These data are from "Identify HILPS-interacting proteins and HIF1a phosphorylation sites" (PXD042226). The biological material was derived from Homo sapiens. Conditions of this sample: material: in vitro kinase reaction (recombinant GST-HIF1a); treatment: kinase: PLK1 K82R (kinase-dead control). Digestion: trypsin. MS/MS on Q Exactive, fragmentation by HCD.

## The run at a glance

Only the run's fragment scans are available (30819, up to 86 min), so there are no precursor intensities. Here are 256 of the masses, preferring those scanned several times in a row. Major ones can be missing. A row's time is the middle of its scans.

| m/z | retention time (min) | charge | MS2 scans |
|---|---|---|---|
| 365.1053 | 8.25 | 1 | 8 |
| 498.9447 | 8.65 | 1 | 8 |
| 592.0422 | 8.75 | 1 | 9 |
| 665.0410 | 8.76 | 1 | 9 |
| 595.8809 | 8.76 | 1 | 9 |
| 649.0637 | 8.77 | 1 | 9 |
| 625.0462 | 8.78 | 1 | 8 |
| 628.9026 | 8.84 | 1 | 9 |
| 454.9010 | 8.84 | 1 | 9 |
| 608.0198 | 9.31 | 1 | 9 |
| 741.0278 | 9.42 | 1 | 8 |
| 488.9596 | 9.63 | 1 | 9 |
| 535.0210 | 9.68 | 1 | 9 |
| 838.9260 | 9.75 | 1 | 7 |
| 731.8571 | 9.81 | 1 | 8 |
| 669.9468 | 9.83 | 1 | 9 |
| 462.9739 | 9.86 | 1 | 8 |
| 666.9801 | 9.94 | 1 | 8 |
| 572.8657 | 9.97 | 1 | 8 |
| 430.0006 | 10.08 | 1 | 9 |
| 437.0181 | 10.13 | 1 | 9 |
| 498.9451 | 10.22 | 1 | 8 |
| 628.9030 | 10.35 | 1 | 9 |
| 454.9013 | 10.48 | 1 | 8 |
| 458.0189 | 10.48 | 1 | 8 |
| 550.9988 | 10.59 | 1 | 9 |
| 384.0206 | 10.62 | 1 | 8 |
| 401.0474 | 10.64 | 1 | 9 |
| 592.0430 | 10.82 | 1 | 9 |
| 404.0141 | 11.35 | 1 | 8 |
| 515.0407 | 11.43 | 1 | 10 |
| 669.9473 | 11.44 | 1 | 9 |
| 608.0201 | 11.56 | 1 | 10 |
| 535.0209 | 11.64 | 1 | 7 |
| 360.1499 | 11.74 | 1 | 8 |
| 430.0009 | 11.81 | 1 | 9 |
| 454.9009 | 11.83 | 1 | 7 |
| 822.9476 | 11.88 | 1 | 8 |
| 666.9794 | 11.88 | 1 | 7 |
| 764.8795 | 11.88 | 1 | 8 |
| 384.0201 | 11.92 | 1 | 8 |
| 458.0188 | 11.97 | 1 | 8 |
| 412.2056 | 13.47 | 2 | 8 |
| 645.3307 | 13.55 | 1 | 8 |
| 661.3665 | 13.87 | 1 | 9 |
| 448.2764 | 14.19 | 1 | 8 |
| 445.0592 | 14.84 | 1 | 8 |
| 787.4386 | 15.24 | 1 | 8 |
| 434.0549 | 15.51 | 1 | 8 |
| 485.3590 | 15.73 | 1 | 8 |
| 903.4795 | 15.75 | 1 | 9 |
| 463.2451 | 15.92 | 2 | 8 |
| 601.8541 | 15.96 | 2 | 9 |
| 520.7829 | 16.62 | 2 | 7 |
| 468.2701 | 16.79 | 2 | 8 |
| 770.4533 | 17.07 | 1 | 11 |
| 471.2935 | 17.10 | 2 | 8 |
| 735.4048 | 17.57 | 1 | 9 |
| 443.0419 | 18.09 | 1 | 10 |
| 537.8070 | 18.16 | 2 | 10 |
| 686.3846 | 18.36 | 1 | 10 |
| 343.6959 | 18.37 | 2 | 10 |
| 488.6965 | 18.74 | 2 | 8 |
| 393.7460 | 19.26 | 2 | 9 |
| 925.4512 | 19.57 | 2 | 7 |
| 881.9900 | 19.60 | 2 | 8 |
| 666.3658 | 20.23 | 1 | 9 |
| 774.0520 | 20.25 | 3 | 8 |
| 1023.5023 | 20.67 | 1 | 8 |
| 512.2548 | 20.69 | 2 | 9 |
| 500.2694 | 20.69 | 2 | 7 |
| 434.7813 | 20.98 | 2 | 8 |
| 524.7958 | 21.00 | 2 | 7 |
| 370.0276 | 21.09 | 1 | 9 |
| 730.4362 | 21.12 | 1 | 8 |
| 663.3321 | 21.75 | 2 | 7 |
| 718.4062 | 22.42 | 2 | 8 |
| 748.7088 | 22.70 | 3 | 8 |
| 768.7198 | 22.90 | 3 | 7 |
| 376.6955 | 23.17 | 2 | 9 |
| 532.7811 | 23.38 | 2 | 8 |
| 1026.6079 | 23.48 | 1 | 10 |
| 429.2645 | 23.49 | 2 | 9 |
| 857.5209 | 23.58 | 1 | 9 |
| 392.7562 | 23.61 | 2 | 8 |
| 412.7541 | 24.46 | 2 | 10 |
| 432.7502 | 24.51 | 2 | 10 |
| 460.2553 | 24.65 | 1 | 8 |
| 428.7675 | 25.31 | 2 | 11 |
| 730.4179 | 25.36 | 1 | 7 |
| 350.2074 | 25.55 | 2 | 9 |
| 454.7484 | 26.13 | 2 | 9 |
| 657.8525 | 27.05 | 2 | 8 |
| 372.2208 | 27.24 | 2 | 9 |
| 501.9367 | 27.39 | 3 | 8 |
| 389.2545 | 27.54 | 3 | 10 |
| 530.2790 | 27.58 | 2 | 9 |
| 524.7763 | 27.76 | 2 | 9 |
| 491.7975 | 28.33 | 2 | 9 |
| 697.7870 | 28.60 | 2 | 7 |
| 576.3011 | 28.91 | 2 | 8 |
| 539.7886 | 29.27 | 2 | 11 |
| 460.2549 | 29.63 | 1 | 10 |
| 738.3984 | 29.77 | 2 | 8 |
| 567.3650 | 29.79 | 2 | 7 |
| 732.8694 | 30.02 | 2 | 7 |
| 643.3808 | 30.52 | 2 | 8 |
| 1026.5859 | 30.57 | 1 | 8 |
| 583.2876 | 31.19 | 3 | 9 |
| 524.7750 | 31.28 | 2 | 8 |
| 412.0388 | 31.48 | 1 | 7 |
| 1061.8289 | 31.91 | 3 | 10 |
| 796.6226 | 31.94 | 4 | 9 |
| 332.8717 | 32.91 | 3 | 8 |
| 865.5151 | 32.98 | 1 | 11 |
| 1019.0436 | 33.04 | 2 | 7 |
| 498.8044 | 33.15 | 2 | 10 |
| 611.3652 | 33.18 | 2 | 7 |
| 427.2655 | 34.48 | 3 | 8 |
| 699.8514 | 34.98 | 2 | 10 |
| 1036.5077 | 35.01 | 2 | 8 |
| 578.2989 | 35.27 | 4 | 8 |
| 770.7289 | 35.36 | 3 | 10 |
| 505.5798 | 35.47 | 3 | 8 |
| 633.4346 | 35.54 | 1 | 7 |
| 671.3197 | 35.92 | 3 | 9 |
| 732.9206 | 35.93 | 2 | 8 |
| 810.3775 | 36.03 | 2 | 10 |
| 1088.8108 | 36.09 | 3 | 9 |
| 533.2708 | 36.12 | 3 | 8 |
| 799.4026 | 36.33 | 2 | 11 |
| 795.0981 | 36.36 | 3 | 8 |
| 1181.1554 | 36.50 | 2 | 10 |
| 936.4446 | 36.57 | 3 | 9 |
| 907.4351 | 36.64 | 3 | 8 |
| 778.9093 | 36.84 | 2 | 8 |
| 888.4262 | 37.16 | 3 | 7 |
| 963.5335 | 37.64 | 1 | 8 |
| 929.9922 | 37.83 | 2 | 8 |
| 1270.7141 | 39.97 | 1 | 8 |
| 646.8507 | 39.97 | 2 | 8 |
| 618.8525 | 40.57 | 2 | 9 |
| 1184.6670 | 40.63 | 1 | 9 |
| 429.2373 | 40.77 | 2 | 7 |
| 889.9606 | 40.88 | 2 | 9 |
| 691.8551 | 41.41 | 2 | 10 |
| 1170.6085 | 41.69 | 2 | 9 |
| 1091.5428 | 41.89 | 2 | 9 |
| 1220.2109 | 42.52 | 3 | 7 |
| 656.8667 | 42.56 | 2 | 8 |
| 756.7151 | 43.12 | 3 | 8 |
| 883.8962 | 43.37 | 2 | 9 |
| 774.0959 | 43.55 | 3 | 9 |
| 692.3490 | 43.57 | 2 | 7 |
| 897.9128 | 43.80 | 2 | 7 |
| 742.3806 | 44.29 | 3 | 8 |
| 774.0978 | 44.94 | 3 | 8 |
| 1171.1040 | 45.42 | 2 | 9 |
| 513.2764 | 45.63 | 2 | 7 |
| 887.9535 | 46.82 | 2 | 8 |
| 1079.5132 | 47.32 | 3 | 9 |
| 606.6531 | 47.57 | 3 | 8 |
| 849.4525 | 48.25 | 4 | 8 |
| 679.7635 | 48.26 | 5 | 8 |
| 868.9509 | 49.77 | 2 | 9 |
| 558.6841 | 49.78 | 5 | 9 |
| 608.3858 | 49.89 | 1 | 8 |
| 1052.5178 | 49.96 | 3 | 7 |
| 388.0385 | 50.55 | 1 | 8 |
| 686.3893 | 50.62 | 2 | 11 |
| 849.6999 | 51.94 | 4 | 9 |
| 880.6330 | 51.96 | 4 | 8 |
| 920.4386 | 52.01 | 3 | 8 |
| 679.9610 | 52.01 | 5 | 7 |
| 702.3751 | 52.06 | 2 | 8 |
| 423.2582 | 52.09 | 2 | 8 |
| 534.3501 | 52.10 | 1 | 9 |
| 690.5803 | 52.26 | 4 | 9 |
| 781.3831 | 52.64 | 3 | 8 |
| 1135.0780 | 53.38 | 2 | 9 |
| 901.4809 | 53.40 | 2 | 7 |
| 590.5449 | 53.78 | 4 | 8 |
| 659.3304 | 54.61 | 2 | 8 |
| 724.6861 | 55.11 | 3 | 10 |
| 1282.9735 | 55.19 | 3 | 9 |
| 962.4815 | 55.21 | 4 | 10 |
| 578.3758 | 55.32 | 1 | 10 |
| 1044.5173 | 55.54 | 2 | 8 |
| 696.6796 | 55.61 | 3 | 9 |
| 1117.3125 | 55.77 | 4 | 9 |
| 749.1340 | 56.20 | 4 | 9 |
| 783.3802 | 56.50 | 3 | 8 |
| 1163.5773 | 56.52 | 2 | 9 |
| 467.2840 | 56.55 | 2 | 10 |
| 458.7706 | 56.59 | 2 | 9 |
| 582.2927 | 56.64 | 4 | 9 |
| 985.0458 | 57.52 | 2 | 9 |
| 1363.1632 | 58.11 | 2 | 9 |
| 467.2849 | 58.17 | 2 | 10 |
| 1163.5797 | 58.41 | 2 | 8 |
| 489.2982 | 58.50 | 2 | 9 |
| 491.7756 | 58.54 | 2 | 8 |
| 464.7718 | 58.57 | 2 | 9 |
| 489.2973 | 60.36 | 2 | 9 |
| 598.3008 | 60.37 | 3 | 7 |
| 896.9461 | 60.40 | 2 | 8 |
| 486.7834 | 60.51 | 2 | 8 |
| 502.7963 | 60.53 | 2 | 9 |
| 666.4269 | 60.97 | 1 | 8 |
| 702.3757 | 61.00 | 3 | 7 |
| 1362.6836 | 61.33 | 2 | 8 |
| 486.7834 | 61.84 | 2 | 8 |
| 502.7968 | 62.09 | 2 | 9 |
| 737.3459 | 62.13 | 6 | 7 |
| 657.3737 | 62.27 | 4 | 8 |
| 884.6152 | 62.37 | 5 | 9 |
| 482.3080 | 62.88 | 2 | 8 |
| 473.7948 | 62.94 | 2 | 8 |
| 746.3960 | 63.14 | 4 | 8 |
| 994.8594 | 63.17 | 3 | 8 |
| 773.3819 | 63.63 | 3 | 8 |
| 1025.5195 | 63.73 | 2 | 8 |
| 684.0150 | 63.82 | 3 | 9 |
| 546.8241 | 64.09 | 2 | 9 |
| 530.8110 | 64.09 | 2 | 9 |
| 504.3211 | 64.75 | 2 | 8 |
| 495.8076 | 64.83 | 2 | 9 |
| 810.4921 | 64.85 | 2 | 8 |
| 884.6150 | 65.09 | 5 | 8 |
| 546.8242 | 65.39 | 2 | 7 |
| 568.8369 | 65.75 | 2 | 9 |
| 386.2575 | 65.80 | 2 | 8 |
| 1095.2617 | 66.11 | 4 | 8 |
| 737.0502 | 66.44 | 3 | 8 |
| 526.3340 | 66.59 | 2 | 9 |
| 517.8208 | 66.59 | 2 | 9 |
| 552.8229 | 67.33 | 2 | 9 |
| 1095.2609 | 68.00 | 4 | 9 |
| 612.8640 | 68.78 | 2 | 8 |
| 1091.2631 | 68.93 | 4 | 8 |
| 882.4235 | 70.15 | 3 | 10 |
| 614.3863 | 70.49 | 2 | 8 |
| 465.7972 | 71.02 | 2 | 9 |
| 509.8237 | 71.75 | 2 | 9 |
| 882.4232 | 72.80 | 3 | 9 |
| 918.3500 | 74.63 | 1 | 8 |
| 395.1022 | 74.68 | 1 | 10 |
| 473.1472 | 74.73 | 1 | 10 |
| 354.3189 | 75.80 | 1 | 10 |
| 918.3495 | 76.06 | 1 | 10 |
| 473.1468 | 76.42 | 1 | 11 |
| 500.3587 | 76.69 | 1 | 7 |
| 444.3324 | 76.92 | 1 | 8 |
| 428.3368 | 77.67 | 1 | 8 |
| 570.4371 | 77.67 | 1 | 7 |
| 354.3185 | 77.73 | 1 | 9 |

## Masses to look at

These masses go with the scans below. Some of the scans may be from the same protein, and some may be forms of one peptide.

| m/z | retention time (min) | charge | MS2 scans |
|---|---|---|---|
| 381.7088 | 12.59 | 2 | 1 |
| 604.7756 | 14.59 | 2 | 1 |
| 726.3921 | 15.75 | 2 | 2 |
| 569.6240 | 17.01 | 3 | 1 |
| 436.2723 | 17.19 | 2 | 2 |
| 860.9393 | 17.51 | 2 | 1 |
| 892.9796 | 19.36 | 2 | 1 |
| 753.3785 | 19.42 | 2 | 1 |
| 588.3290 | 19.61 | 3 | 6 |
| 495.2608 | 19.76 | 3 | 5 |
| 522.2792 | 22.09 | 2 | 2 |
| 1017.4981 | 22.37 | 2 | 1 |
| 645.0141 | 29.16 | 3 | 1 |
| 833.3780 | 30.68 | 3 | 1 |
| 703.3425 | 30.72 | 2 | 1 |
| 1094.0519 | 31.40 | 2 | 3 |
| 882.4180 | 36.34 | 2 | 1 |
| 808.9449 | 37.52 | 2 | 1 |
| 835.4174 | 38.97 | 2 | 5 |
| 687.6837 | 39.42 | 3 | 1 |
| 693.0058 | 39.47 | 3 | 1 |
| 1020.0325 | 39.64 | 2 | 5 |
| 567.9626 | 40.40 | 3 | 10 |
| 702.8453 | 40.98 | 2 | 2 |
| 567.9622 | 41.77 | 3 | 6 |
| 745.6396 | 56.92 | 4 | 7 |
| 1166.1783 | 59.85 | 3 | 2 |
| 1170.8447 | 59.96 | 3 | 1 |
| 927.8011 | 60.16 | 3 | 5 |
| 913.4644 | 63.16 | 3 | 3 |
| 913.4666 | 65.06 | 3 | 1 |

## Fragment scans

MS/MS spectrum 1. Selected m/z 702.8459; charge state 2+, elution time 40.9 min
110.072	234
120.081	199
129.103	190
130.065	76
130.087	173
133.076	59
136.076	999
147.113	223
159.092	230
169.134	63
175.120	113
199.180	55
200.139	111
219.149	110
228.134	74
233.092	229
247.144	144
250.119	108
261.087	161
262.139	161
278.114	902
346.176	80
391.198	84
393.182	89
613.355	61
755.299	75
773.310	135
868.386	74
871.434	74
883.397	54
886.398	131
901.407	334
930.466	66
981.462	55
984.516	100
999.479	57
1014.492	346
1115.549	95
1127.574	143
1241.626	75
Ions assigned: -
Ranking: none found

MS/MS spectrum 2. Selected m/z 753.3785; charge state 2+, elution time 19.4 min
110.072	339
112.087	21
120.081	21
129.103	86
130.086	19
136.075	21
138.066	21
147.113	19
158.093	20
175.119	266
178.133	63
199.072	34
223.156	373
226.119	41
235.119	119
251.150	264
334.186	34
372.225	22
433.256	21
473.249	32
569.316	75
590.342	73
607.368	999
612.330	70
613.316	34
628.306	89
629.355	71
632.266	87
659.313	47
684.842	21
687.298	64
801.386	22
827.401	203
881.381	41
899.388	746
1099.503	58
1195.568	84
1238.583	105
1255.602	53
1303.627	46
Ions assigned: y1 +R (175.119), y5 (607.368), y11 (1255.602), y11++ (628.306), y12++ +L (684.842), b2 +HL (251.150), b8 (899.388), y1-NH3 (158.093), y5-NH3 (590.342), y11-NH3 (1238.583), b8-H2O (881.381), a2 (223.156), int(PH) (235.119), int(PHV) (334.186), int(PHVV) (433.256), immonium H (110.072), immonium R-NH3 (112.087)
Ranking:
  HLPSTEPDPHVVR, carrying a sodium ion in place of a proton (+21.982 Da) at an undetermined site	about even, 40%
Protein: Heterogeneous nuclear ribonucleoprotein U-like protein 1 (HNRNPUL1, Q9BUJ2), if the peptide is right

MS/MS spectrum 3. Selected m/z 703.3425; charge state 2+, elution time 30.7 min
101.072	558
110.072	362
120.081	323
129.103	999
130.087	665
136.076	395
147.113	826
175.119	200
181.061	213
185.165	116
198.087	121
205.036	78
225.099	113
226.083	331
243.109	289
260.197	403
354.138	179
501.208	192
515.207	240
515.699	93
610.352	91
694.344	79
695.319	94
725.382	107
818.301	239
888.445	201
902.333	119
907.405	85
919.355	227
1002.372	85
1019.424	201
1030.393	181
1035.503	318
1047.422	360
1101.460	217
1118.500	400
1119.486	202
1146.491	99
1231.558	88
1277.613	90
Ions assigned: y1 +K (147.113), y2 +I (260.197), y6 (725.382), y7 +Y (888.445), y8 +F (1035.503), y10 +NQ (1277.613), b2 +QN (243.109), b6 (818.301), b7 +T (919.355), b8 +Q (1047.422), b9 +V (1146.491), y1-H2O (129.103), y1-NH3 (130.087), b2-H2O (225.099), b2-NH3 (226.083), b3-NH3 (354.138), b4-NH3 (501.208), b7-NH3 (902.333), b8-NH3 (1030.393), a1 (101.072), a8 (1019.424), immonium F (120.081), immonium Y (136.076)
Ranking:
  QNQFYDTQVIK, carrying a sodium ion in place of a proton (+21.982 Da) at an undetermined site	highly likely, 90%
Protein: Heterogeneous nuclear ribonucleoprotein U-like protein 1 (HNRNPUL1, Q9BUJ2)

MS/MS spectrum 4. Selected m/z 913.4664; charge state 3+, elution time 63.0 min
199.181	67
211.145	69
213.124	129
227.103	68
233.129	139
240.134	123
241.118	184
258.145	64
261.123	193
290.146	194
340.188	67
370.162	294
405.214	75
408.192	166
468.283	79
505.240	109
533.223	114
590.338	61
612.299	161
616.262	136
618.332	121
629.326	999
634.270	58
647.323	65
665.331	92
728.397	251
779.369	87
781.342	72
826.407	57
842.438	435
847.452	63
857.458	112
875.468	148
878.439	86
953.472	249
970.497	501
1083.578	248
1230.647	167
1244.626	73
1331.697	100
Ions assigned: y2 +DR (290.146), y5 +PLE (629.326), y6 +V (728.397), y7 +N (842.438), y8 +Q (970.497), y9 +I (1083.578), y10 +F (1230.647), y11 +T (1331.697), b2 +EK (258.145), b5 +PYF (665.331), b7 +PI (875.468), b10 +PE[+14.0157]E (1244.626), y5-NH3 (612.299), y8-NH3 (953.472), b2-H2O (240.134), b2-NH3 (241.118), b5-H2O (647.323), b7-H2O (857.458), int(PI) (211.145), int(PY-CO) (233.129), int(PY) (261.123), int(PLE) (340.188), int(PE[+14.0157]E) (370.162), int(PYF) (408.192), int(PE[+14.0157]EY) (533.223), int(PYFPI) (618.332), int(PE[+14.0157]EYT) (634.270), int(PE[+14.0157]EYTF) (781.342)
Ranking:
  EKPYFPIPE[+14.0157]EYTFIQNVPLEDR	about even, 45%
  EKPYFPIPEE[+14.0157]YTFIQNVPLEDR	about even, 45%
Too few site-determining ions to place the modification firmly.
Protein: Heterogeneous nuclear ribonucleoprotein U (HNRNPU, Q00839)

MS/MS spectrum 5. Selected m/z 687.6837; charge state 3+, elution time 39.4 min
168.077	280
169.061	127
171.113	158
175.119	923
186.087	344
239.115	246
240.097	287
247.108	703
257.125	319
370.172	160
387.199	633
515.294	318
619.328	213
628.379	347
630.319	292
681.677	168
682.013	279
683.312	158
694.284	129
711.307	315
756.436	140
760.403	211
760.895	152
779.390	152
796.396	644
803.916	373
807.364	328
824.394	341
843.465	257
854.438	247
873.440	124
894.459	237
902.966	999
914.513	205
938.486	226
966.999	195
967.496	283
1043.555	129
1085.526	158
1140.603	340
Ions assigned: -
Ranking: none found

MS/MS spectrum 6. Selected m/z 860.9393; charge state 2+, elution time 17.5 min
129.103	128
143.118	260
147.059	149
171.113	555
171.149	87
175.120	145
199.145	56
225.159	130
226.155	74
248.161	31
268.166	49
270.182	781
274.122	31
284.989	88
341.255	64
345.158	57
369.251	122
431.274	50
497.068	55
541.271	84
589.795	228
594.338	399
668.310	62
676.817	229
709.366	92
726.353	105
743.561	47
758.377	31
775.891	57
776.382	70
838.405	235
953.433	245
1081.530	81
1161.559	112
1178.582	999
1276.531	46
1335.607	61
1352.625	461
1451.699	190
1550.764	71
Ions assigned: y1 +R (175.120), y3 +KQ (431.274), y4 +Y (594.338), y5 +D (709.366), y6 +E (838.405), y7 +D (953.433), y8 +K (1081.530), y8++ (541.271), y9 +P (1178.582), y9++ (589.795), y10 +C[+71.0371] (1352.625), y10++ (676.817), y11 +V (1451.699), y11++ (726.353), y12 +V (1550.764), y12++ (775.891), b2 +AV (171.113), b3 +V (270.182), b4 +V (369.251), y9-NH3 (1161.559), y10-NH3 (1335.607), y10-NH3++ (668.310), a2 (143.118), a4 (341.255), int(VV-CO) (171.149), int(VV) (199.145), int(PK) (226.155), int(VC[+71.0371]) (274.122)
Ranking:
  AVVVC[+71.0371]PKDEDYKQR	highly likely, 90%
Protein: Heterogeneous nuclear ribonucleoprotein U (HNRNPU, Q00839)

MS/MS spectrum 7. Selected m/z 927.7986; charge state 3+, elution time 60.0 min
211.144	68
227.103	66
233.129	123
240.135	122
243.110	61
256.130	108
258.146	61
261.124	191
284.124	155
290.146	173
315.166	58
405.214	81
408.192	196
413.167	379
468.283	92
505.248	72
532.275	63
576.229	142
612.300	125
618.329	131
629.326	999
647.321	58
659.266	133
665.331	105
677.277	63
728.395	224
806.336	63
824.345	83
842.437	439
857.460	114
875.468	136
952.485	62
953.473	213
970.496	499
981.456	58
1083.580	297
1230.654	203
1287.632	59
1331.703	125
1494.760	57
Ions assigned: y2 +DR (290.146), y4 +LE (532.275), y5 +P (629.326), y5++ (315.166), y6 +V (728.395), y7 +N (842.437), y8 +Q (970.496), y9 +I (1083.580), y10 +F (1230.654), y11 +T (1331.703), y12 +Y (1494.760), b2 +EK (258.146), b5 +PYF (665.331), b7 +PI (875.468), b10 +PEE[+57.0215] (1287.632), y5-NH3 (612.300), y8-H2O (952.485), y8-NH3 (953.473), b2-H2O (240.135), b5-H2O (647.321), b7-H2O (857.460), int(PI) (211.144), int(PE) (227.103), int(PY-CO) (233.129), int(QN) (243.110), int(PY) (261.124), int(PYF) (408.192), int(PEE[+57.0215]) (413.167), int(PYFP) (505.248), int(PEE[+57.0215]Y) (576.229), int(PYFPI) (618.329), int(PEE[+57.0215]YT) (677.277), int(PEE[+57.0215]YTF) (824.345)
Ranking:
  EKPYFPIPEE[+57.0215]YTFIQNVPLEDR	less likely, 35%
  EKPYFPIPE[+57.0215]EYTFIQNVPLEDR	less likely, 35%
Too few site-determining ions to place the modification firmly.
Protein: Heterogeneous nuclear ribonucleoprotein U (HNRNPU, Q00839), if the peptide is right

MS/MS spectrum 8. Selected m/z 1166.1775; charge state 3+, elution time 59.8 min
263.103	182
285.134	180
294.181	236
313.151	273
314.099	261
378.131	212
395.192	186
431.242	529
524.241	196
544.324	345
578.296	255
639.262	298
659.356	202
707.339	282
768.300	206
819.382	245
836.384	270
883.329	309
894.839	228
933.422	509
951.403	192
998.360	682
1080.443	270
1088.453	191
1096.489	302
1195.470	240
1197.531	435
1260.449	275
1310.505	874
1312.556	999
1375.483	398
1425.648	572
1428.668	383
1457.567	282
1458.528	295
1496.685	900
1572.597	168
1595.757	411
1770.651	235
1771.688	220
Ions assigned: y2 +FK (294.181), y3 +H (431.242), y4 +L (544.324), y5 +D (659.356), y6 +C[+57.0215] (819.382), y7 +N (933.422), y8 +Y (1096.489), y9 +T (1197.531), y10 +D (1312.556), y11 +I (1425.648), y12 +A (1496.685), y13 +V (1595.757), b3 +SPQ (313.151), b6 +PPA (578.296), b7 +E (707.339), b8 +E (836.384), b9 +D (951.403), b10 +E (1080.443), b11 +D (1195.470), b12 +D (1310.505), b13 +F (1457.567), b14 +D (1572.597), b16-H2O (1770.651), int(DF) (263.103), int(HF) (285.134), int(DDF) (378.131), int(PPAE) (395.192), int(PPAEED) (639.262)
Ranking:
  SPQPPAEEDEDDFDDTLVAIDTYNC[+57.0215]DLHFK	more likely than not, 75%
  PSQPPAEEDEDDFDDTLVAIDTYNC[+57.0215]DLHFK	less likely, 20%
These differ by one swap of neighbours.
Protein: Heterogeneous nuclear ribonucleoprotein U-like protein 1 (HNRNPUL1, Q9BUJ2), if the peptide is right

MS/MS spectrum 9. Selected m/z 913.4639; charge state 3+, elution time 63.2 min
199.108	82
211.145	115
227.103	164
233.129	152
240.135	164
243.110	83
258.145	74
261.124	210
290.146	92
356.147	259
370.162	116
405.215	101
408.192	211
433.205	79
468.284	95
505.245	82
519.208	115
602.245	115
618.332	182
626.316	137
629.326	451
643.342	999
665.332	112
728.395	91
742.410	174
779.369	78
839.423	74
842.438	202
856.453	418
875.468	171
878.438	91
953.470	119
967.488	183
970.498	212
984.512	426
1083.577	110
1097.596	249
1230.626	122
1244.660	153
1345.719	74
Ions assigned: y2 +DR (290.146), y3 +E[+14.0157] (433.205), y5 +PL (643.342), y6 +V (742.410), y7 +N (856.453), y8 +Q (984.512), y9 +I (1097.596), y10 +F (1244.660), y11 +T (1345.719), b2 +EK (258.145), b5 +PYF (665.332), b7 +PI (875.468), y5-NH3 (626.316), y7-NH3 (839.423), y8-NH3 (967.488), b2-H2O (240.135), int(PE-CO) (199.108), int(PI) (211.145), int(PE) (227.103), int(PY-CO) (233.129), int(QN) (243.110), int(PY) (261.124), int(PEE) (356.147), int(PYF) (408.192), int(PYFP) (505.245), int(PEEY) (519.208), int(PYFPI) (618.332)
Ranking:
  EKPYFPIPEEYTFIQNVPLE[+14.0157]DR	highly likely, 85%
Protein: Heterogeneous nuclear ribonucleoprotein U (HNRNPU, Q00839)

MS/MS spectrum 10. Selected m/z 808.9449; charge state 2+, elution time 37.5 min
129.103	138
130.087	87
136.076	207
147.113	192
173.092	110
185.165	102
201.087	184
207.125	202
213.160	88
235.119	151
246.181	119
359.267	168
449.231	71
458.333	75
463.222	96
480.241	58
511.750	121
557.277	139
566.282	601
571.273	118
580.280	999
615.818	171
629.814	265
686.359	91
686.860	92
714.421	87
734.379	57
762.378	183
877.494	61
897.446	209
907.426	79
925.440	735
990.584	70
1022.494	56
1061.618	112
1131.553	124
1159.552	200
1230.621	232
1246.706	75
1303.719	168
Ions assigned: -
Ranking: unknown

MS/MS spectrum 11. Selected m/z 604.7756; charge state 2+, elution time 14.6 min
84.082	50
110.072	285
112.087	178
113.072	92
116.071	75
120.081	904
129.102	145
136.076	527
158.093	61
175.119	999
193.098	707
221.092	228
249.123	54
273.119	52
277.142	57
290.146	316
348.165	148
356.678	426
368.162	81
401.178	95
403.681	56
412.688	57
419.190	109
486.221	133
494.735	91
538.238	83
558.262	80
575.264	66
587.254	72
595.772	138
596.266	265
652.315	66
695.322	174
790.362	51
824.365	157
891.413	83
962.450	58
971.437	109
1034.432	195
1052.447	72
Ions assigned: y1 +R (175.119), y2 +D (290.146), y3 +E (419.190), y5++ +HR (356.678), y7++ +FE (494.735), b2 +GY (221.092), b3 +F (368.162), b6 +EHR (790.362), b8 +ED (1034.432), y1-NH3 (158.093), y2-NH3 (273.119), y3-H2O (401.178), y4-NH3 (558.262), y5-NH3 (695.322), y5-NH3++ (348.165), y6-NH3 (824.365), y6-NH3++ (412.688), y7-NH3 (971.437), y7-NH3++ (486.221), a2 (193.098), precursor-H2O++ (595.772), precursor-NH3++ (596.266), int(HRED) (538.238), immonium H (110.072), immonium R-NH3 (112.087), immonium F (120.081), immonium Y (136.076)
Ranking:
  GYFEHREDR	almost certain, 99%
Protein: Heterogeneous nuclear ribonucleoprotein U-like protein 1 (HNRNPUL1, Q9BUJ2)

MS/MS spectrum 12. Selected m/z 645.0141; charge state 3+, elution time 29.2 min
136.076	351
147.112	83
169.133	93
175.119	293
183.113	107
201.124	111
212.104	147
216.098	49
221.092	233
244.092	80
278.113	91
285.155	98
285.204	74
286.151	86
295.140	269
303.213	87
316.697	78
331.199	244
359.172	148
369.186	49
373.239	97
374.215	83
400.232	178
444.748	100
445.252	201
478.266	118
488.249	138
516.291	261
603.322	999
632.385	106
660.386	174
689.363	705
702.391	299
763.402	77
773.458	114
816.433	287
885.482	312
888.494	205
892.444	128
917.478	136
Ions assigned: y1 +R (175.119), y3 +AQ (374.215), y4 +A (445.252), y5 +A (516.291), y6 +S (603.322), y7 +V (702.391), y8 +N (816.433), y9 +T (917.478), b2 +KR (285.204), b3 +N[+0.9840] (400.232), b5 +FI (660.386), b7 +LD (888.494), b7++ (444.748), y2-NH3 (286.151), a5 (632.385), int(TN) (216.098), int(DQ) (244.092)
Ranking:
  KRN[+0.9840]FILDQTNVSAAAQR	highly likely, 85%
  KR[+0.9840]NFILDQTNVSAAAQR	less likely, 10%
Too few site-determining ions to place the modification firmly.
Protein: Heterogeneous nuclear ribonucleoprotein U (HNRNPU, Q00839)

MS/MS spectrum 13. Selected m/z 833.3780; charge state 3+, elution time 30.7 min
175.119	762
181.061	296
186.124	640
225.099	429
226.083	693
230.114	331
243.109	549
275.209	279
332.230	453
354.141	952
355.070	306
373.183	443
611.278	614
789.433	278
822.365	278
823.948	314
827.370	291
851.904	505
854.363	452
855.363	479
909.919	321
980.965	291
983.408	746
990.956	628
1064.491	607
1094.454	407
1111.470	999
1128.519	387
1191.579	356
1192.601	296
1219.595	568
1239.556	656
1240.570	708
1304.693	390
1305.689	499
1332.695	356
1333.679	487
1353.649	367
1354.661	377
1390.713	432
Ions assigned: y1 +R (175.119), y5 (611.278), y7 +NE (854.363), y8 +E (983.408), y9 +Q (1111.470), y10 +K (1239.556), y16++ (990.956), y17++ +F (1064.491), y18++ +Q (1128.519), b2 +QN (243.109), y9-NH3 (1094.454), b2-H2O (225.099), b2-NH3 (226.083), b3-NH3 (354.141), precursor-H2O+++ (827.370), int(TQ) (230.114), y7 isotope (855.363), y10 isotope (1240.570)
Ranking:
  QNQFYDTQVIKQENESGYER with a sodium ion in place of a proton (+21.982 Da); the site is not settled	about even, 40%
Protein: Heterogeneous nuclear ribonucleoprotein U-like protein 1 (HNRNPUL1, Q9BUJ2), if the peptide is right

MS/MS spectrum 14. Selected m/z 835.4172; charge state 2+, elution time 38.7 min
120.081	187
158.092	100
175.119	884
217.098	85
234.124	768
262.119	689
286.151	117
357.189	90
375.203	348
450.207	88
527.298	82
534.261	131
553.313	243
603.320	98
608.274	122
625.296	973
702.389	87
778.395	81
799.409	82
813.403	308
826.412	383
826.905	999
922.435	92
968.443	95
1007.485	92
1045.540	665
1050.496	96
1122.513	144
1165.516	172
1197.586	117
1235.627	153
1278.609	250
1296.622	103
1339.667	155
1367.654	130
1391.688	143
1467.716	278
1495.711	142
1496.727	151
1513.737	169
Against scan 12, this peptide measures about 263.20 Da lighter. The peaks in common include scan 12's y1, y6 and y7. Moved by the same mass: that scan's b7 to 625.296 (b5 here).
Ions assigned: y1 +R (175.119), y6 (603.320), y7 +V (702.389), y10 +QTN (1045.540), y14++ (778.395), b2 +NF (262.119), b3 +I (375.203), b5 +LD[+21.9819] (625.296), b8 +QTN (968.443), b12 (1296.622), b13 +A (1367.654), b14 +Q (1495.711), y1-NH3 (158.092), y2-NH3 (286.151), y8-NH3 (799.409), y11-NH3 (1165.516), y13-NH3 (1391.688), b3-H2O (357.189), b5-NH3 (608.274), b9-NH3 (1050.496), b12-H2O (1278.609), a2 (234.124), a13 (1339.667), a14 (1467.716), precursor-H2O++ (826.412), precursor-NH3++ (826.905), immonium F (120.081), b14 isotope (1496.727)
Ranking:
  NFILDQTNVSAAAQR, carrying a sodium ion in place of a proton (+21.982 Da) at an undetermined site	highly likely, 90%
Protein: Heterogeneous nuclear ribonucleoprotein U (HNRNPU, Q00839)

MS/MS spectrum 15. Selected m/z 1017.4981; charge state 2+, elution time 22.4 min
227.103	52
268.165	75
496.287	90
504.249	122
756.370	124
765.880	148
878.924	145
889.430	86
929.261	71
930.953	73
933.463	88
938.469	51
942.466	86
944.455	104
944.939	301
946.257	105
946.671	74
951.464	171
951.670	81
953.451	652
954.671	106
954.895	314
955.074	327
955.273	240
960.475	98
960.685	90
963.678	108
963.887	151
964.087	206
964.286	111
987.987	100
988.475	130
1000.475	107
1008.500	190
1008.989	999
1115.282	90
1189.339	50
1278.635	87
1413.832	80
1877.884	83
Ions assigned: y4 (504.249), y10 (1278.635), y15 (1877.884), b4 (496.287), b6 +ME (756.370), b12++ (765.880), b14++ +PE (878.924), b15++ +M (944.455), precursor-H2O++ (1008.500), precursor-NH3++ (1008.989)
Ranking:
  RPLEMEQQQAYRPEMK	highly likely, 90%
Protein: Heterogeneous nuclear ribonucleoprotein U-like protein 1 (HNRNPUL1, Q9BUJ2)

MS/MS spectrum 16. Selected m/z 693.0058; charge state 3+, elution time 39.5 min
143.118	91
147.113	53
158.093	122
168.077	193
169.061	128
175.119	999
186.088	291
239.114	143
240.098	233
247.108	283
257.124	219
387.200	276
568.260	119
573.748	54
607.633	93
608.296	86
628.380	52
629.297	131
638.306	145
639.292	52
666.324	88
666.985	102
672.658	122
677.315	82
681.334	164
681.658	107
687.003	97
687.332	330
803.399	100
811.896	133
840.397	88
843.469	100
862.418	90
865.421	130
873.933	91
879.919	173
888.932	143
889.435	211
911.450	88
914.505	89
Ions assigned: y1 +R (175.119), y3 +PD (387.200), y5 +LK (628.380), y7 +SQ (843.469), y8 +A (914.505), y11++ +PPE[+37.9469] (638.306), y14++ +SFL (811.896), y15++ +T (862.418), y16+++ +P (607.633), b2 +QG (186.088), b3 +A (257.124), y11-H2O++ (629.297), b2-H2O (168.077), b2-NH3 (169.061), b3-H2O (239.114), b3-NH3 (240.098), a2 (158.093), precursor-H2O+++ (687.003), precursor-NH3+++ (687.332)
Ranking:
  QGAPTSFLPPEASQLKPDR + a calcium ion in place of two protons (+37.947 Da) (site open)	highly likely, 90%
Protein: Heterogeneous nuclear ribonucleoprotein U-like protein 1 (HNRNPUL1, Q9BUJ2)

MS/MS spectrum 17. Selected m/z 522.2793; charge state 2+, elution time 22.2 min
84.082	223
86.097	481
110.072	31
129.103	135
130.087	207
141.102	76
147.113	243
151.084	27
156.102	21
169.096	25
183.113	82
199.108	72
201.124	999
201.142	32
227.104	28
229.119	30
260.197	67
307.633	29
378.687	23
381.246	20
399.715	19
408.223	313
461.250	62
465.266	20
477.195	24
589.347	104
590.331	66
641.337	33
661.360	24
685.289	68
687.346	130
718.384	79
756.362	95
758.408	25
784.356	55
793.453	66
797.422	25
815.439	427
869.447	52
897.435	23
Ions assigned: y1 +K (147.113), y2 +L (260.197), y6 (718.384), y7 +P (815.439), y7++ (408.223), b2 +DL (229.119), b4 +PE[+21.9819] (477.195), b5++ +H (307.633), b6 +A (685.289), b7 +V (784.356), b8 +L (897.435), y1-H2O (129.103), y1-NH3 (130.087), y7-H2O (797.422), y7-NH3++ (399.715), a2 (201.124), a7 (756.362), a8 (869.447), immonium K-NH3 (84.082), immonium L/I (86.097), immonium H (110.072)
Ranking:
  DLPEHAVLK plus a sodium ion in place of a proton (+21.982 Da), site not determined	highly likely, 90%
Protein: Heterogeneous nuclear ribonucleoprotein U (HNRNPU, Q00839)

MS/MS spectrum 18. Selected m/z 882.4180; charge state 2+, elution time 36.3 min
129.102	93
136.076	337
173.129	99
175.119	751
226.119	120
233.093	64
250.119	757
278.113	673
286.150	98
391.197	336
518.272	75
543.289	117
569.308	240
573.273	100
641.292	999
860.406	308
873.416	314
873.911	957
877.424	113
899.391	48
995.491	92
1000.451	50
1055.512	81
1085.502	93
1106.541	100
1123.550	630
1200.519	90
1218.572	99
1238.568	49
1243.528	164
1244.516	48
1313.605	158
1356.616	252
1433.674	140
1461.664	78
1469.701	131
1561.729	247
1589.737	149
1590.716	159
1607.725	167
Ions assigned: y1 +R (175.119), y5 (518.272), y9 (995.491), y10 +Q (1123.550), b2 +NY (278.113), b3 +I (391.197), b5 +LD[+21.9819] (641.292), b13 (1461.664), b14 +Q (1589.737), y2-NH3 (286.150), y8-NH3 (877.424), y11-NH3 (1243.528), y12-NH3 (1356.616), y13-NH3 (1469.701), a2 (250.119), a13 (1433.674), a14 (1561.729), precursor-H2O++ (873.416), precursor-NH3++ (873.911), immonium Y (136.076)
Ranking:
  NYILDQTNVYGSAQR and a sodium ion in place of a proton (+21.982 Da), position not fixed by the fragments	highly likely, 90%
Protein: Heterogeneous nuclear ribonucleoprotein U-like protein 1 (HNRNPUL1, Q9BUJ2)

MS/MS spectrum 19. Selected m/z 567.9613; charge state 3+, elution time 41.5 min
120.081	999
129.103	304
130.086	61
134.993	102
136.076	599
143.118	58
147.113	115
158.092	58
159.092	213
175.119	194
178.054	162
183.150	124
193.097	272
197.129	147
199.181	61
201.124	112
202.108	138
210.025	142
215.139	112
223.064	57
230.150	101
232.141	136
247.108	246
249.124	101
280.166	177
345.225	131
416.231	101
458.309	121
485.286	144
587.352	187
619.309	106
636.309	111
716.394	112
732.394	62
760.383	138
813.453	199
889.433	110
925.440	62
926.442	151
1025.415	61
Ions assigned: y1 +R (175.119), y4 +RLE[+14.0157] (587.352), y5 +E (716.394), y6 +P (813.453), b3++ +KST (159.092), b7 (760.383), b8 +E (889.433), b11++ +PER (636.309), y1-NH3 (158.092)
Ranking:
  KSTDQSLEPERLE[+14.0157]R	less likely, 30%
Protein: Structural maintenance of chromosomes protein 6 (SMC6, Q96SB8), if the peptide is right

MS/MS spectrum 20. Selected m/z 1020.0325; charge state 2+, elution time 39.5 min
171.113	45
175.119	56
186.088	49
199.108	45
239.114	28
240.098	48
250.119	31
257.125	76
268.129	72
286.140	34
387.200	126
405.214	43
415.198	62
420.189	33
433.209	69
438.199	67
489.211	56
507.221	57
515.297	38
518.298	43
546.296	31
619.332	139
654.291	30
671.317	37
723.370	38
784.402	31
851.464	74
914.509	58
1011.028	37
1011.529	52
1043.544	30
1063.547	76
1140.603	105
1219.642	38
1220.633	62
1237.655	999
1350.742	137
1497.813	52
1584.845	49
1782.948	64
Against scan 16, the neutral mass is about 37.95 Da lighter. The peaks in common include scan 16's b2, b3, y1, y3 and y8. Shifted by that mass, divided by the ion's charge: scan 16's y11++ to 619.332.
Ions assigned: y1 +R (175.119), y3 +PD (387.200), y4 +K (515.297), y8 (914.509), y9 +E (1043.544), y10 +P (1140.603), y11 +P (1237.655), y11++ (619.332), y12 +L (1350.742), y13 +F (1497.813), y14 +S (1584.845), y16 +PT (1782.948), b2 +QG (186.088), b3 +A (257.125), y11-H2O (1219.642), y11-NH3 (1220.633), b3-H2O (239.114), b3-NH3 (240.098), b5-NH3 (438.199), b7-H2O (671.317), b8-H2O (784.402), precursor-H2O++ (1011.028), precursor-NH3++ (1011.529), int(PT-CO) (171.113), int(PT) (199.108), int(PTS-H2O) (268.129), int(PTS) (286.140), int(PTSF) (433.209), int(PTSFL) (546.296)
Ranking:
  QGAPTSFLPPEASQLKPDR	almost certain, 99%
Protein: Heterogeneous nuclear ribonucleoprotein U-like protein 1 (HNRNPUL1, Q9BUJ2)

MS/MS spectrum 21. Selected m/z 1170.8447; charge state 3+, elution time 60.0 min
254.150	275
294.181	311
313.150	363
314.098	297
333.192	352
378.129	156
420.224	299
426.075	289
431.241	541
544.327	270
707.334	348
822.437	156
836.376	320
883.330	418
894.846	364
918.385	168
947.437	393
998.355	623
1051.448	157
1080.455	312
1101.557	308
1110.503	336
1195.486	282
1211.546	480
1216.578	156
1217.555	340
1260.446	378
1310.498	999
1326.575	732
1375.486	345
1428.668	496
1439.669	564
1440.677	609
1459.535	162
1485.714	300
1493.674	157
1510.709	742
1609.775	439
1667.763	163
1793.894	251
Ions assigned: y2 +FK (294.181), y3 +H (431.241), y4 +L (544.327), y7 +NC[+71.0371]D (947.437), y8 +Y (1110.503), y9 +T (1211.546), y10 +D (1326.575), y11 +I (1439.669), y12 +A (1510.709), y13 +V (1609.775), b3 +SPQ (313.150), b7 (707.334), b8 +E (836.376), b10 +DE (1080.455), b11 +D (1195.486), b12 +D (1310.498), y12-NH3 (1493.674), int(DDF) (378.129), int(PQPP) (420.224), y11 isotope (1440.677)
Ranking:
  SPQPPAEEDEDDFDDTLVAIDTYNC[+71.0371]DLHFK	more likely than not, 70%
Protein: Heterogeneous nuclear ribonucleoprotein U-like protein 1 (HNRNPUL1, Q9BUJ2), if the peptide is right

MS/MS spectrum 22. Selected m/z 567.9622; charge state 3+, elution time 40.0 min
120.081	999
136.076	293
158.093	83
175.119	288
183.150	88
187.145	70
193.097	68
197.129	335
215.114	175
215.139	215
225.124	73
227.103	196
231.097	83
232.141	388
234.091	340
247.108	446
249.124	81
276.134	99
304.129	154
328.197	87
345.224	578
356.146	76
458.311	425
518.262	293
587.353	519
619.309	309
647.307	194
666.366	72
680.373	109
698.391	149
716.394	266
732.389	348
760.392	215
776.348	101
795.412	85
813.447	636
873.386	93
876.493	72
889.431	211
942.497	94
Ions assigned: y1 +R (175.119), y4 +RLE[+14.0157] (587.353), y5 +E (716.394), y6 +P (813.447), y7 +E (942.497), b6 (647.307), b7 +L (760.392), b8 +E (889.431), y1-NH3 (158.093), y5-H2O (698.391), a7 (732.389), int(EPE) (356.146)
Ranking:
  KSTDQSLEPERLE[+14.0157]R	less likely, 15%
  KSTDQSLEPE[+14.0157]RLER	less likely, 15%
  KSTDQSLEPER[+14.0157]LER	less likely, 5%
Too few site-determining ions to place the modification firmly.
Protein: Structural maintenance of chromosomes protein 6 (SMC6, Q96SB8), if the peptide is right

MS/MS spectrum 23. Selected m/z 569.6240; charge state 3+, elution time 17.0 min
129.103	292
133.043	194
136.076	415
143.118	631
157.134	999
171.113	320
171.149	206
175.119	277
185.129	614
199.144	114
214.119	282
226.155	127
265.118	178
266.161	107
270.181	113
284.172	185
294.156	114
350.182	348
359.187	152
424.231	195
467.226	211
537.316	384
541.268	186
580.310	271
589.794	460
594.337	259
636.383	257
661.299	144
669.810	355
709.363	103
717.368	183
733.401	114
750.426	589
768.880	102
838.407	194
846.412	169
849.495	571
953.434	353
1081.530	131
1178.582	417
Compared with scan 6, this peptide measures about 14.01 Da lighter. The peaks in common include scan 6's y4, y5, y6, y7, y8, y8++, y9 and y9++. Moved by the same mass, divided by the ion's charge: that scan's y10++ to 669.810, y12++ to 768.880.
Ions assigned: y1 +R (175.119), y4 +YKQ (594.337), y5 +D (709.363), y6 +E (838.407), y7 +D (953.434), y8 +K (1081.530), y8++ (541.268), y9 +P (1178.582), y9++ (589.794), y10++ +C[+57.0215] (669.810), y12++ +VV (768.880), b2 +AV (171.113), b3 +V (270.181), y10-NH3++ (661.299), a2 (143.118), immonium C(cam) (133.043), immonium Y (136.076)
Ranking:
  AVVVC[+57.0215]PKDEDYKQR	almost certain, 99%
Protein: Heterogeneous nuclear ribonucleoprotein U (HNRNPU, Q00839)
Likely also present: YEEHLYER (2+, m/z 569.76): y3 (467.226), y4 (580.310), y5 (717.368), y6 (846.412)

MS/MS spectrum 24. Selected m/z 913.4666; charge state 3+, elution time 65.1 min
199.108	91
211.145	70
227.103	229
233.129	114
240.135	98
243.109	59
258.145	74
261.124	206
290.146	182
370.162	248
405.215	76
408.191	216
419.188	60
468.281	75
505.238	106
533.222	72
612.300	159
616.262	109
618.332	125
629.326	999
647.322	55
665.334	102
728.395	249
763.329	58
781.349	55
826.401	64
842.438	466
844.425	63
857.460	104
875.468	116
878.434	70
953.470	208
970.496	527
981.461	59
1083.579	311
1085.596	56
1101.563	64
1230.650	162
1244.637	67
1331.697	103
Same precursor as scan 9, but 2 min later. A modification may sit on another residue here, which would move the fragments between the two sites. The peaks in common include scan 9's b2, b5, b7 and y2.
Ions assigned: y2 +DR (290.146), y3 +E (419.188), y5 +PL (629.326), y6 +V (728.395), y7 +N (842.438), y8 +Q (970.496), y9 +I (1083.579), y10 +F (1230.650), y11 +T (1331.697), b2 +EK (258.145), b5 +PYF (665.334), b7 +PI (875.468), b9 +PE (1101.563), y5-NH3 (612.300), y8-NH3 (953.470), b2-H2O (240.135), b5-H2O (647.322), b7-H2O (857.460), int(PE-CO) (199.108), int(PI) (211.145), int(PE) (227.103), int(PY-CO) (233.129), int(QN) (243.109), int(PY) (261.124), int(PEE[+14.0157]) (370.162), int(PYF) (408.191), int(PEE[+14.0157]Y) (533.222), int(PYFPI) (618.332)
Ranking:
  EKPYFPIPEE[+14.0157]YTFIQNVPLEDR	highly likely, 85%
  EKPYFPIPE[+14.0157]EYTFIQNVPLEDR	less likely, 5%
Too few site-determining ions to place the modification firmly.
Protein: Heterogeneous nuclear ribonucleoprotein U (HNRNPU, Q00839)

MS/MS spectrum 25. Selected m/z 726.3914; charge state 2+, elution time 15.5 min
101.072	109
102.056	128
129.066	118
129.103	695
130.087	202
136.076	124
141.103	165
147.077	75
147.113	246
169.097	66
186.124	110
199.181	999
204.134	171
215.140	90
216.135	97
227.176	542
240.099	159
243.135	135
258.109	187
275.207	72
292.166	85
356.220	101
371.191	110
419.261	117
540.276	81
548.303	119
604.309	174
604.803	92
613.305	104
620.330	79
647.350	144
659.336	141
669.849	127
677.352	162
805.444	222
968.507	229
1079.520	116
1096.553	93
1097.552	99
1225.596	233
Ions assigned: y1 +K (147.113), y3 +SK[+57.0215] (419.261), y4 +E (548.303), y5 +E (677.352), y6 +K (805.444), y7 +Y (968.507), y8 +Q (1096.553), y9 +E (1225.596), y9++ (613.305), y10++ +L (669.849), b2 +LL (227.176), b3 +E (356.220), b5 +QY (647.350), y1-H2O (129.103), y1-NH3 (130.087), y5-H2O (659.336), y8-NH3 (1079.520), y8-NH3++ (540.276), y9-H2O++ (604.309), y9-NH3++ (604.803), a2 (199.181), int(LE-CO) (215.140), int(EQ-H2O) (240.099), int(LE) (243.135), int(EQ) (258.109), int(YK) (292.166), int(LEQ) (371.191), immonium Q (101.072), immonium E (102.056), immonium Y (136.076), y8 isotope (1097.552)
Ranking:
  LLEQYKEESK[+57.0215]K	less likely, 35%
  LLEQYKEE[+57.0215]SKK	less likely, 25%
Too few site-determining ions to place the modification firmly.
Protein: Heterogeneous nuclear ribonucleoprotein U (HNRNPU, Q00839), if the peptide is right

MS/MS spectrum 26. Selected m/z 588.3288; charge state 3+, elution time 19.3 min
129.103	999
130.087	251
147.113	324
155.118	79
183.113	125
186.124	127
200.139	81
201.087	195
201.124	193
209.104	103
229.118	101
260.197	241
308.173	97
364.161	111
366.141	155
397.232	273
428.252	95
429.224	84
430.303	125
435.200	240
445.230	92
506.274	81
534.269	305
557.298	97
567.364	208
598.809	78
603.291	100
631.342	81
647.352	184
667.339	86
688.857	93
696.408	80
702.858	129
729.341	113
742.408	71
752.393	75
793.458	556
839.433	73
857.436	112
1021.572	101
Relative to scan 17, the neutral mass is about 719.42 Da heavier. The peaks in common include that scan's y1 and y2. Moved by the same mass, divided by the ion's charge: that scan's b5++ to 667.339 (b12++ here).
Ions assigned: y1 +K (147.113), y2 +L (260.197), y4 +AV (430.303), y5 +H (567.364), y6 +E (696.408), y7 +P (793.458), y7++ (397.232), y9 +DL (1021.572), b2 +KA (200.139), b4 +EV (428.252), b5 +E (557.298), b7 +GK (742.408), b8 +D (857.436), b8++ (429.224), b11++ +LPE (598.809), b12++ +H (667.339), b13++ +A (702.858), b14++ +V (752.393), y1-H2O (129.103), y1-NH3 (130.087), b2-NH3 (183.113), b8-H2O (839.433), int(GK) (186.124), int(AE) (201.087), int(EV-CO) (201.124), int(HA) (209.104), int(EV) (229.118), int(HAV) (308.173), int(PEH) (364.161), int(PEHA) (435.200), int(PEHAV) (534.269), int(PEHAVL) (647.352)
Ranking:
  KAEVEGKDLPEHAVLK	almost certain, 99%
Protein: Heterogeneous nuclear ribonucleoprotein U (HNRNPU, Q00839)

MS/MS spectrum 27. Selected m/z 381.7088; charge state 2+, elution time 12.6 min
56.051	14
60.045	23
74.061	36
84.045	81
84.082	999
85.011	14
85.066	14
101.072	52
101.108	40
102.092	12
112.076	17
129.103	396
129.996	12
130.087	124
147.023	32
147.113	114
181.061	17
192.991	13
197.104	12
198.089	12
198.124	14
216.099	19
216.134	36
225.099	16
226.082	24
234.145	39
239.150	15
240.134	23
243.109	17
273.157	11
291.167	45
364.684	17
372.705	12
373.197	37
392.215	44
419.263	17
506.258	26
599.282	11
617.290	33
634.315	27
Ions assigned: y1 +K (147.113), y2 +S (234.145), y3 +G (291.167), y4 +T (392.215), y5 +N (506.258), y6 +Q (634.315), y1-H2O (129.103), y1-NH3 (130.087), y2-H2O (216.134), y3-H2O (273.157), y6-NH3 (617.290), b2-H2O (239.150), b2-NH3 (240.134), b6-NH3 (599.282), a1 (101.108), precursor-H2O++ (372.705), precursor-NH3++ (373.197), immonium S (60.045), immonium T (74.061), immonium Q-NH3 (84.045), immonium K-NH3 (84.082), immonium Q (101.072)
Ranking:
  KQNTGSK	almost certain, 99%
Protein: Heterogeneous nuclear ribonucleoprotein U (HNRNPU, Q00839)

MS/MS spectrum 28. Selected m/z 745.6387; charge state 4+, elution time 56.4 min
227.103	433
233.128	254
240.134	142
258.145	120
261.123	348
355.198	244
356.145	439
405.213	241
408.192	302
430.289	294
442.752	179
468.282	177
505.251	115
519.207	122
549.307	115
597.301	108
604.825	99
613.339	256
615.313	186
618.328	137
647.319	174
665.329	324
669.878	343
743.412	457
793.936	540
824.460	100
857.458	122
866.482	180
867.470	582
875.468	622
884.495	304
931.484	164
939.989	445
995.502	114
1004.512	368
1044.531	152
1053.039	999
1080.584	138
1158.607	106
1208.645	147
Relative to scan 24, this peptide measures about 241.15 Da heavier. Shared peaks include that scan's b2, b5 and b7.
Ions assigned: y3 +RVR (430.289), y7 (884.495), y7++ (442.752), y9++ +NV (549.307), y10++ +Q (613.339), y11++ +I (669.878), y12++ +F (743.412), y13++ +T (793.936), y15++ +EY (939.989), y16++ +E (1004.512), y17++ +P (1053.039), b2 +EK (258.145), b3 +P (355.198), b5 +YF (665.329), b7 +PI (875.468), y7-H2O (866.482), y7-NH3 (867.470), y9-NH3 (1080.584), y10-NH3 (1208.645), y10-NH3++ (604.825), y15-NH3++ (931.484), y16-H2O++ (995.502), y17-NH3++ (1044.531), b2-H2O (240.134), b5-H2O (647.319), b7-H2O (857.458), int(PE) (227.103), int(PY-CO) (233.128), int(PY) (261.123), int(PEE) (356.145), int(PYF) (408.192), int(PEEY) (519.207), int(PYFPI) (618.328)
Ranking:
  EKPYFPIPEEYTFIQNVPLEDRVR	almost certain, 99%
Protein: Heterogeneous nuclear ribonucleoprotein U (HNRNPU, Q00839)

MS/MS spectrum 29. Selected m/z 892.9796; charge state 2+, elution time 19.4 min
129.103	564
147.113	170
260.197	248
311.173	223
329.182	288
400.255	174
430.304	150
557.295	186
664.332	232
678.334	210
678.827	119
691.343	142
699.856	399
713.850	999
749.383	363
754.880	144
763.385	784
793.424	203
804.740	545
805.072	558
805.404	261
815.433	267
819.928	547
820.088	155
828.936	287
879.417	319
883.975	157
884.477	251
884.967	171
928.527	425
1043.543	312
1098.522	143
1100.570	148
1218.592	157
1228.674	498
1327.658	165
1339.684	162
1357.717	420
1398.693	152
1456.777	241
Relative to scan 26, the neutral mass is about 21.98 Da heavier. Shared peaks include scan 26's b5, y1, y2 and y4. Shifted by that mass, divided by the ion's charge: that scan's b12++ to 678.334, b13++ to 713.850, b14++ to 763.385, y7 to 815.433, y9 to 1043.543.
Ions assigned: y1 +K (147.113), y2 +L (260.197), y4 +AV (430.304), y7 +PE[+21.9819]H (815.433), y8 +L (928.527), y9 +D (1043.543), y11 +GK (1228.674), y12 +E (1357.717), y13 +V (1456.777), y14++ +E (793.424), y15++ +A (828.936), b3 +KAE (329.182), b5 +VE (557.295), b11 (1218.592), b12++ +H (678.334), b13++ +A (713.850), b14++ +V (763.385), b15++ +L (819.928), y1-H2O (129.103), y12-H2O (1339.684), b3-H2O (311.173), b14-NH3++ (754.880), precursor-H2O++ (883.975), precursor-NH3++ (884.477)
Ranking:
  KAEVEGKDLPEHAVLK and a sodium ion in place of a proton (+21.982 Da), position not fixed by the fragments	highly likely, 90%
Protein: Heterogeneous nuclear ribonucleoprotein U (HNRNPU, Q00839)

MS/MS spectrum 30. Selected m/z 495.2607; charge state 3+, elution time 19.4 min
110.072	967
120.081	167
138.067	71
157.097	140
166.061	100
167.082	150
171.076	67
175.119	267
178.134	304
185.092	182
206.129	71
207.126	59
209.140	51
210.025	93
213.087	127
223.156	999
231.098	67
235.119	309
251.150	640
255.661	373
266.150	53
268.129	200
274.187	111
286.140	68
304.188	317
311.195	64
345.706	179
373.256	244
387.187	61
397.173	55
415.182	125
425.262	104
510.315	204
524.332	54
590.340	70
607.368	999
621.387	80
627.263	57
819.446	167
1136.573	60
Ions assigned: y1 +R (175.119), y2 +V (274.187), y3 +V (373.256), y4 +H (510.315), y4++ (255.661), y5 +P (607.368), y5++ (304.188), y7 +PD (819.446), y10 +STE (1136.573), b2 +HL (251.150), y5-NH3 (590.340), a2 (223.156), int(PS-CO) (157.097), int(PS-H2O) (167.082), int(PS) (185.092), int(PH-CO) (207.126), int(PD) (213.087), int(TE) (231.098), int(PH) (235.119), int(PST-H2O) (268.129), int(PST) (286.140), int(PSTE) (415.182), int(PSTEPD) (627.263), immonium H (110.072)
Ranking:
  HLPSTEPDPHVVR	almost certain, 99%
Protein: Heterogeneous nuclear ribonucleoprotein U-like protein 1 (HNRNPUL1, Q9BUJ2)

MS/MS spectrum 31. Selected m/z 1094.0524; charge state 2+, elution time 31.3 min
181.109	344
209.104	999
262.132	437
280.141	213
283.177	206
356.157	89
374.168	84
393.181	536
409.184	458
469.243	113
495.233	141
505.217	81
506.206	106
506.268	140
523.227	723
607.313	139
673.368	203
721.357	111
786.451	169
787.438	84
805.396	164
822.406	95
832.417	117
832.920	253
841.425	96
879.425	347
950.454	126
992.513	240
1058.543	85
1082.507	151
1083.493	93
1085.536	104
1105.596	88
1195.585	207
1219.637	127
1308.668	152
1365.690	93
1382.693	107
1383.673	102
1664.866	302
Ions assigned: y3 +MDK (393.181), y4 +I (506.268), y5 +T (607.313), y6 +N (721.357), y7 +T (822.406), y8 +G (879.425), y9 +L (992.513), y10 +I (1105.596), y11 +N (1219.637), y12 +Y (1382.693), y15 +PGK (1664.866), b2 +HA (209.104), b3 +A (280.141), b4 +E (409.184), b5 +N (523.227), b8 +PGK (805.396), b10 +YN (1082.507), b11 +I (1195.585), b12 +L (1308.668), b13 +G (1365.690), b16++ +TNT (841.425), b3-H2O (262.132), b5-H2O (505.217), b5-NH3 (506.206), b9-H2O (950.454), b16-H2O++ (832.417), a2 (181.109), a5 (495.233), precursor-NH3++ (1085.536), int(PGK) (283.177), int(GTNT) (374.168), int(PGKYNI) (673.368)
Ranking:
  HAAENPGKYNILGTNTIMDK	almost certain, 99%
Protein: Heterogeneous nuclear ribonucleoprotein U (HNRNPU, Q00839)

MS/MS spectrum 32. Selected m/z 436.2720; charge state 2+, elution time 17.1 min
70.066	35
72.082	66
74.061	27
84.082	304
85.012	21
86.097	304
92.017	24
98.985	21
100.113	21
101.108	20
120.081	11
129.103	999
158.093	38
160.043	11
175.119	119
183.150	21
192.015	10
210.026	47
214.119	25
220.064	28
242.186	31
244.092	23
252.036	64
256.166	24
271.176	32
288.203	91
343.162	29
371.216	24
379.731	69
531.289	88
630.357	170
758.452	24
Ions assigned: y1 +R (175.119), y2 +L (288.203), y4 +NE (531.289), y5 +V (630.357), y6 +K (758.452), y6++ (379.731), b2 +LK (242.186), y1-NH3 (158.093), y2-NH3 (271.176), y6-NH3++ (371.216), int(VNE) (343.162), immonium V (72.082), immonium K-NH3 (84.082), immonium L/I (86.097), immonium K (101.108)
Ranking:
  LKVNELR	highly likely, 95%
Protein: Heterogeneous nuclear ribonucleoprotein U-like protein 1 (HNRNPUL1, Q9BUJ2)

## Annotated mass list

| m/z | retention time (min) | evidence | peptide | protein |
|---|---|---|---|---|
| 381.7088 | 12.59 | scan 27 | KQNTGSK | HNRNPU |
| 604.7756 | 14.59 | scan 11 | GYFEHREDR | HNRNPUL1 |
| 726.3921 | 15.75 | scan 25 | LLEQYKEESK[+57.0215]K (only a guess) | HNRNPU, if the peptide is right |
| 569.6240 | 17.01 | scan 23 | AVVVC[+57.0215]PKDEDYKQR | HNRNPU |
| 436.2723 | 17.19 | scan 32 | LKVNELR | HNRNPUL1 |
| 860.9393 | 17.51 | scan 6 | AVVVC[+71.0371]PKDEDYKQR | HNRNPU |
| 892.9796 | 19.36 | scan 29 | KAEVEGKDLPEHAVLK + a sodium ion in place of a proton (+21.982 Da) (site open) | HNRNPU |
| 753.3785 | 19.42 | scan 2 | HLPSTEPDPHVVR and a sodium ion in place of a proton (+21.982 Da), position not fixed by the fragments (only a guess) | HNRNPUL1, if the peptide is right |
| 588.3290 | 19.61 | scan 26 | KAEVEGKDLPEHAVLK | HNRNPU |
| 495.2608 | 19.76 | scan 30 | HLPSTEPDPHVVR | HNRNPUL1 |
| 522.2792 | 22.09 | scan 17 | DLPEHAVLK with a sodium ion in place of a proton (+21.982 Da); the site is not settled | HNRNPU |
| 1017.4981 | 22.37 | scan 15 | RPLEMEQQQAYRPEMK | HNRNPUL1 |
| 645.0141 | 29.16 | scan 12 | KRN[+0.9840]FILDQTNVSAAAQR (site uncertain) | HNRNPU |
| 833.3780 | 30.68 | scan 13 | QNQFYDTQVIKQENESGYER and a sodium ion in place of a proton (+21.982 Da), position not fixed by the fragments (only a guess) | HNRNPUL1, if the peptide is right |
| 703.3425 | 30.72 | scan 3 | QNQFYDTQVIK plus a sodium ion in place of a proton (+21.982 Da), site not determined | HNRNPUL1 |
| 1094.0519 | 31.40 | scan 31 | HAAENPGKYNILGTNTIMDK | HNRNPU |
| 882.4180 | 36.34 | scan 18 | NYILDQTNVYGSAQR, carrying a sodium ion in place of a proton (+21.982 Da) at an undetermined site | HNRNPUL1 |
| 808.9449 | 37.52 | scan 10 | unknown | - |
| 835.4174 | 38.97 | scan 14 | NFILDQTNVSAAAQR and a sodium ion in place of a proton (+21.982 Da), position not fixed by the fragments | HNRNPU |
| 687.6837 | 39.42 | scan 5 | unknown | - |
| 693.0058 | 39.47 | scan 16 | QGAPTSFLPPEASQLKPDR, carrying a calcium ion in place of two protons (+37.947 Da) at an undetermined site | HNRNPUL1 |
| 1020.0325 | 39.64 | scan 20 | QGAPTSFLPPEASQLKPDR | HNRNPUL1 |
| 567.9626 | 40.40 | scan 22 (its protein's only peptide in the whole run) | KSTDQSLEPERLE[+14.0157]R (only a guess) | SMC6, if the peptide is right (rests on one peptide) |
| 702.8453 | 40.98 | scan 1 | unknown | - |
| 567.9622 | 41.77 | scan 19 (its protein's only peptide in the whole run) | KSTDQSLEPERLE[+14.0157]R (only a guess) | SMC6, if the peptide is right (rests on one peptide) |
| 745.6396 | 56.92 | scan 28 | EKPYFPIPEEYTFIQNVPLEDRVR | HNRNPU |
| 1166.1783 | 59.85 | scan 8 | SPQPPAEEDEDDFDDTLVAIDTYNC[+57.0215]DLHFK (uncertain) | HNRNPUL1, if the peptide is right |
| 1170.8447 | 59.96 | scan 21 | SPQPPAEEDEDDFDDTLVAIDTYNC[+71.0371]DLHFK (uncertain) | HNRNPUL1, if the peptide is right |
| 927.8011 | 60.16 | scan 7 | EKPYFPIPEE[+57.0215]YTFIQNVPLEDR (only a guess) | HNRNPU, if the peptide is right |
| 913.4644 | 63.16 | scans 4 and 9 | EKPYFPIPEEYTFIQNVPLE[+14.0157]DR | HNRNPU |
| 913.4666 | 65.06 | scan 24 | EKPYFPIPEE[+14.0157]YTFIQNVPLEDR (site uncertain) | HNRNPU |

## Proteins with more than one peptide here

- Scans 3, 11, 15, 16, 18, 20, 30 and 32: 7 peptides of Heterogeneous nuclear ribonucleoprotein U-like protein 1 (HNRNPUL1, Q9BUJ2). These scans cover residues 6-12, 107-117, 127-142, 147-165, 182-190, 271-283 and 501-515 of its 856 residues. Scans 2, 8, 13 and 21 may belong here too.
- Scans 4, 6, 9, 12, 14, 17, 23, 24, 26, 27, 28, 29 and 31: 9 peptides of Heterogeneous nuclear ribonucleoprotein U (HNRNPU, Q00839). These scans cover residues 463-486, 517-536, 574-590, 603-616, 620-635 and 682-688 of its 825 residues. Scans 7 and 25 may belong here too.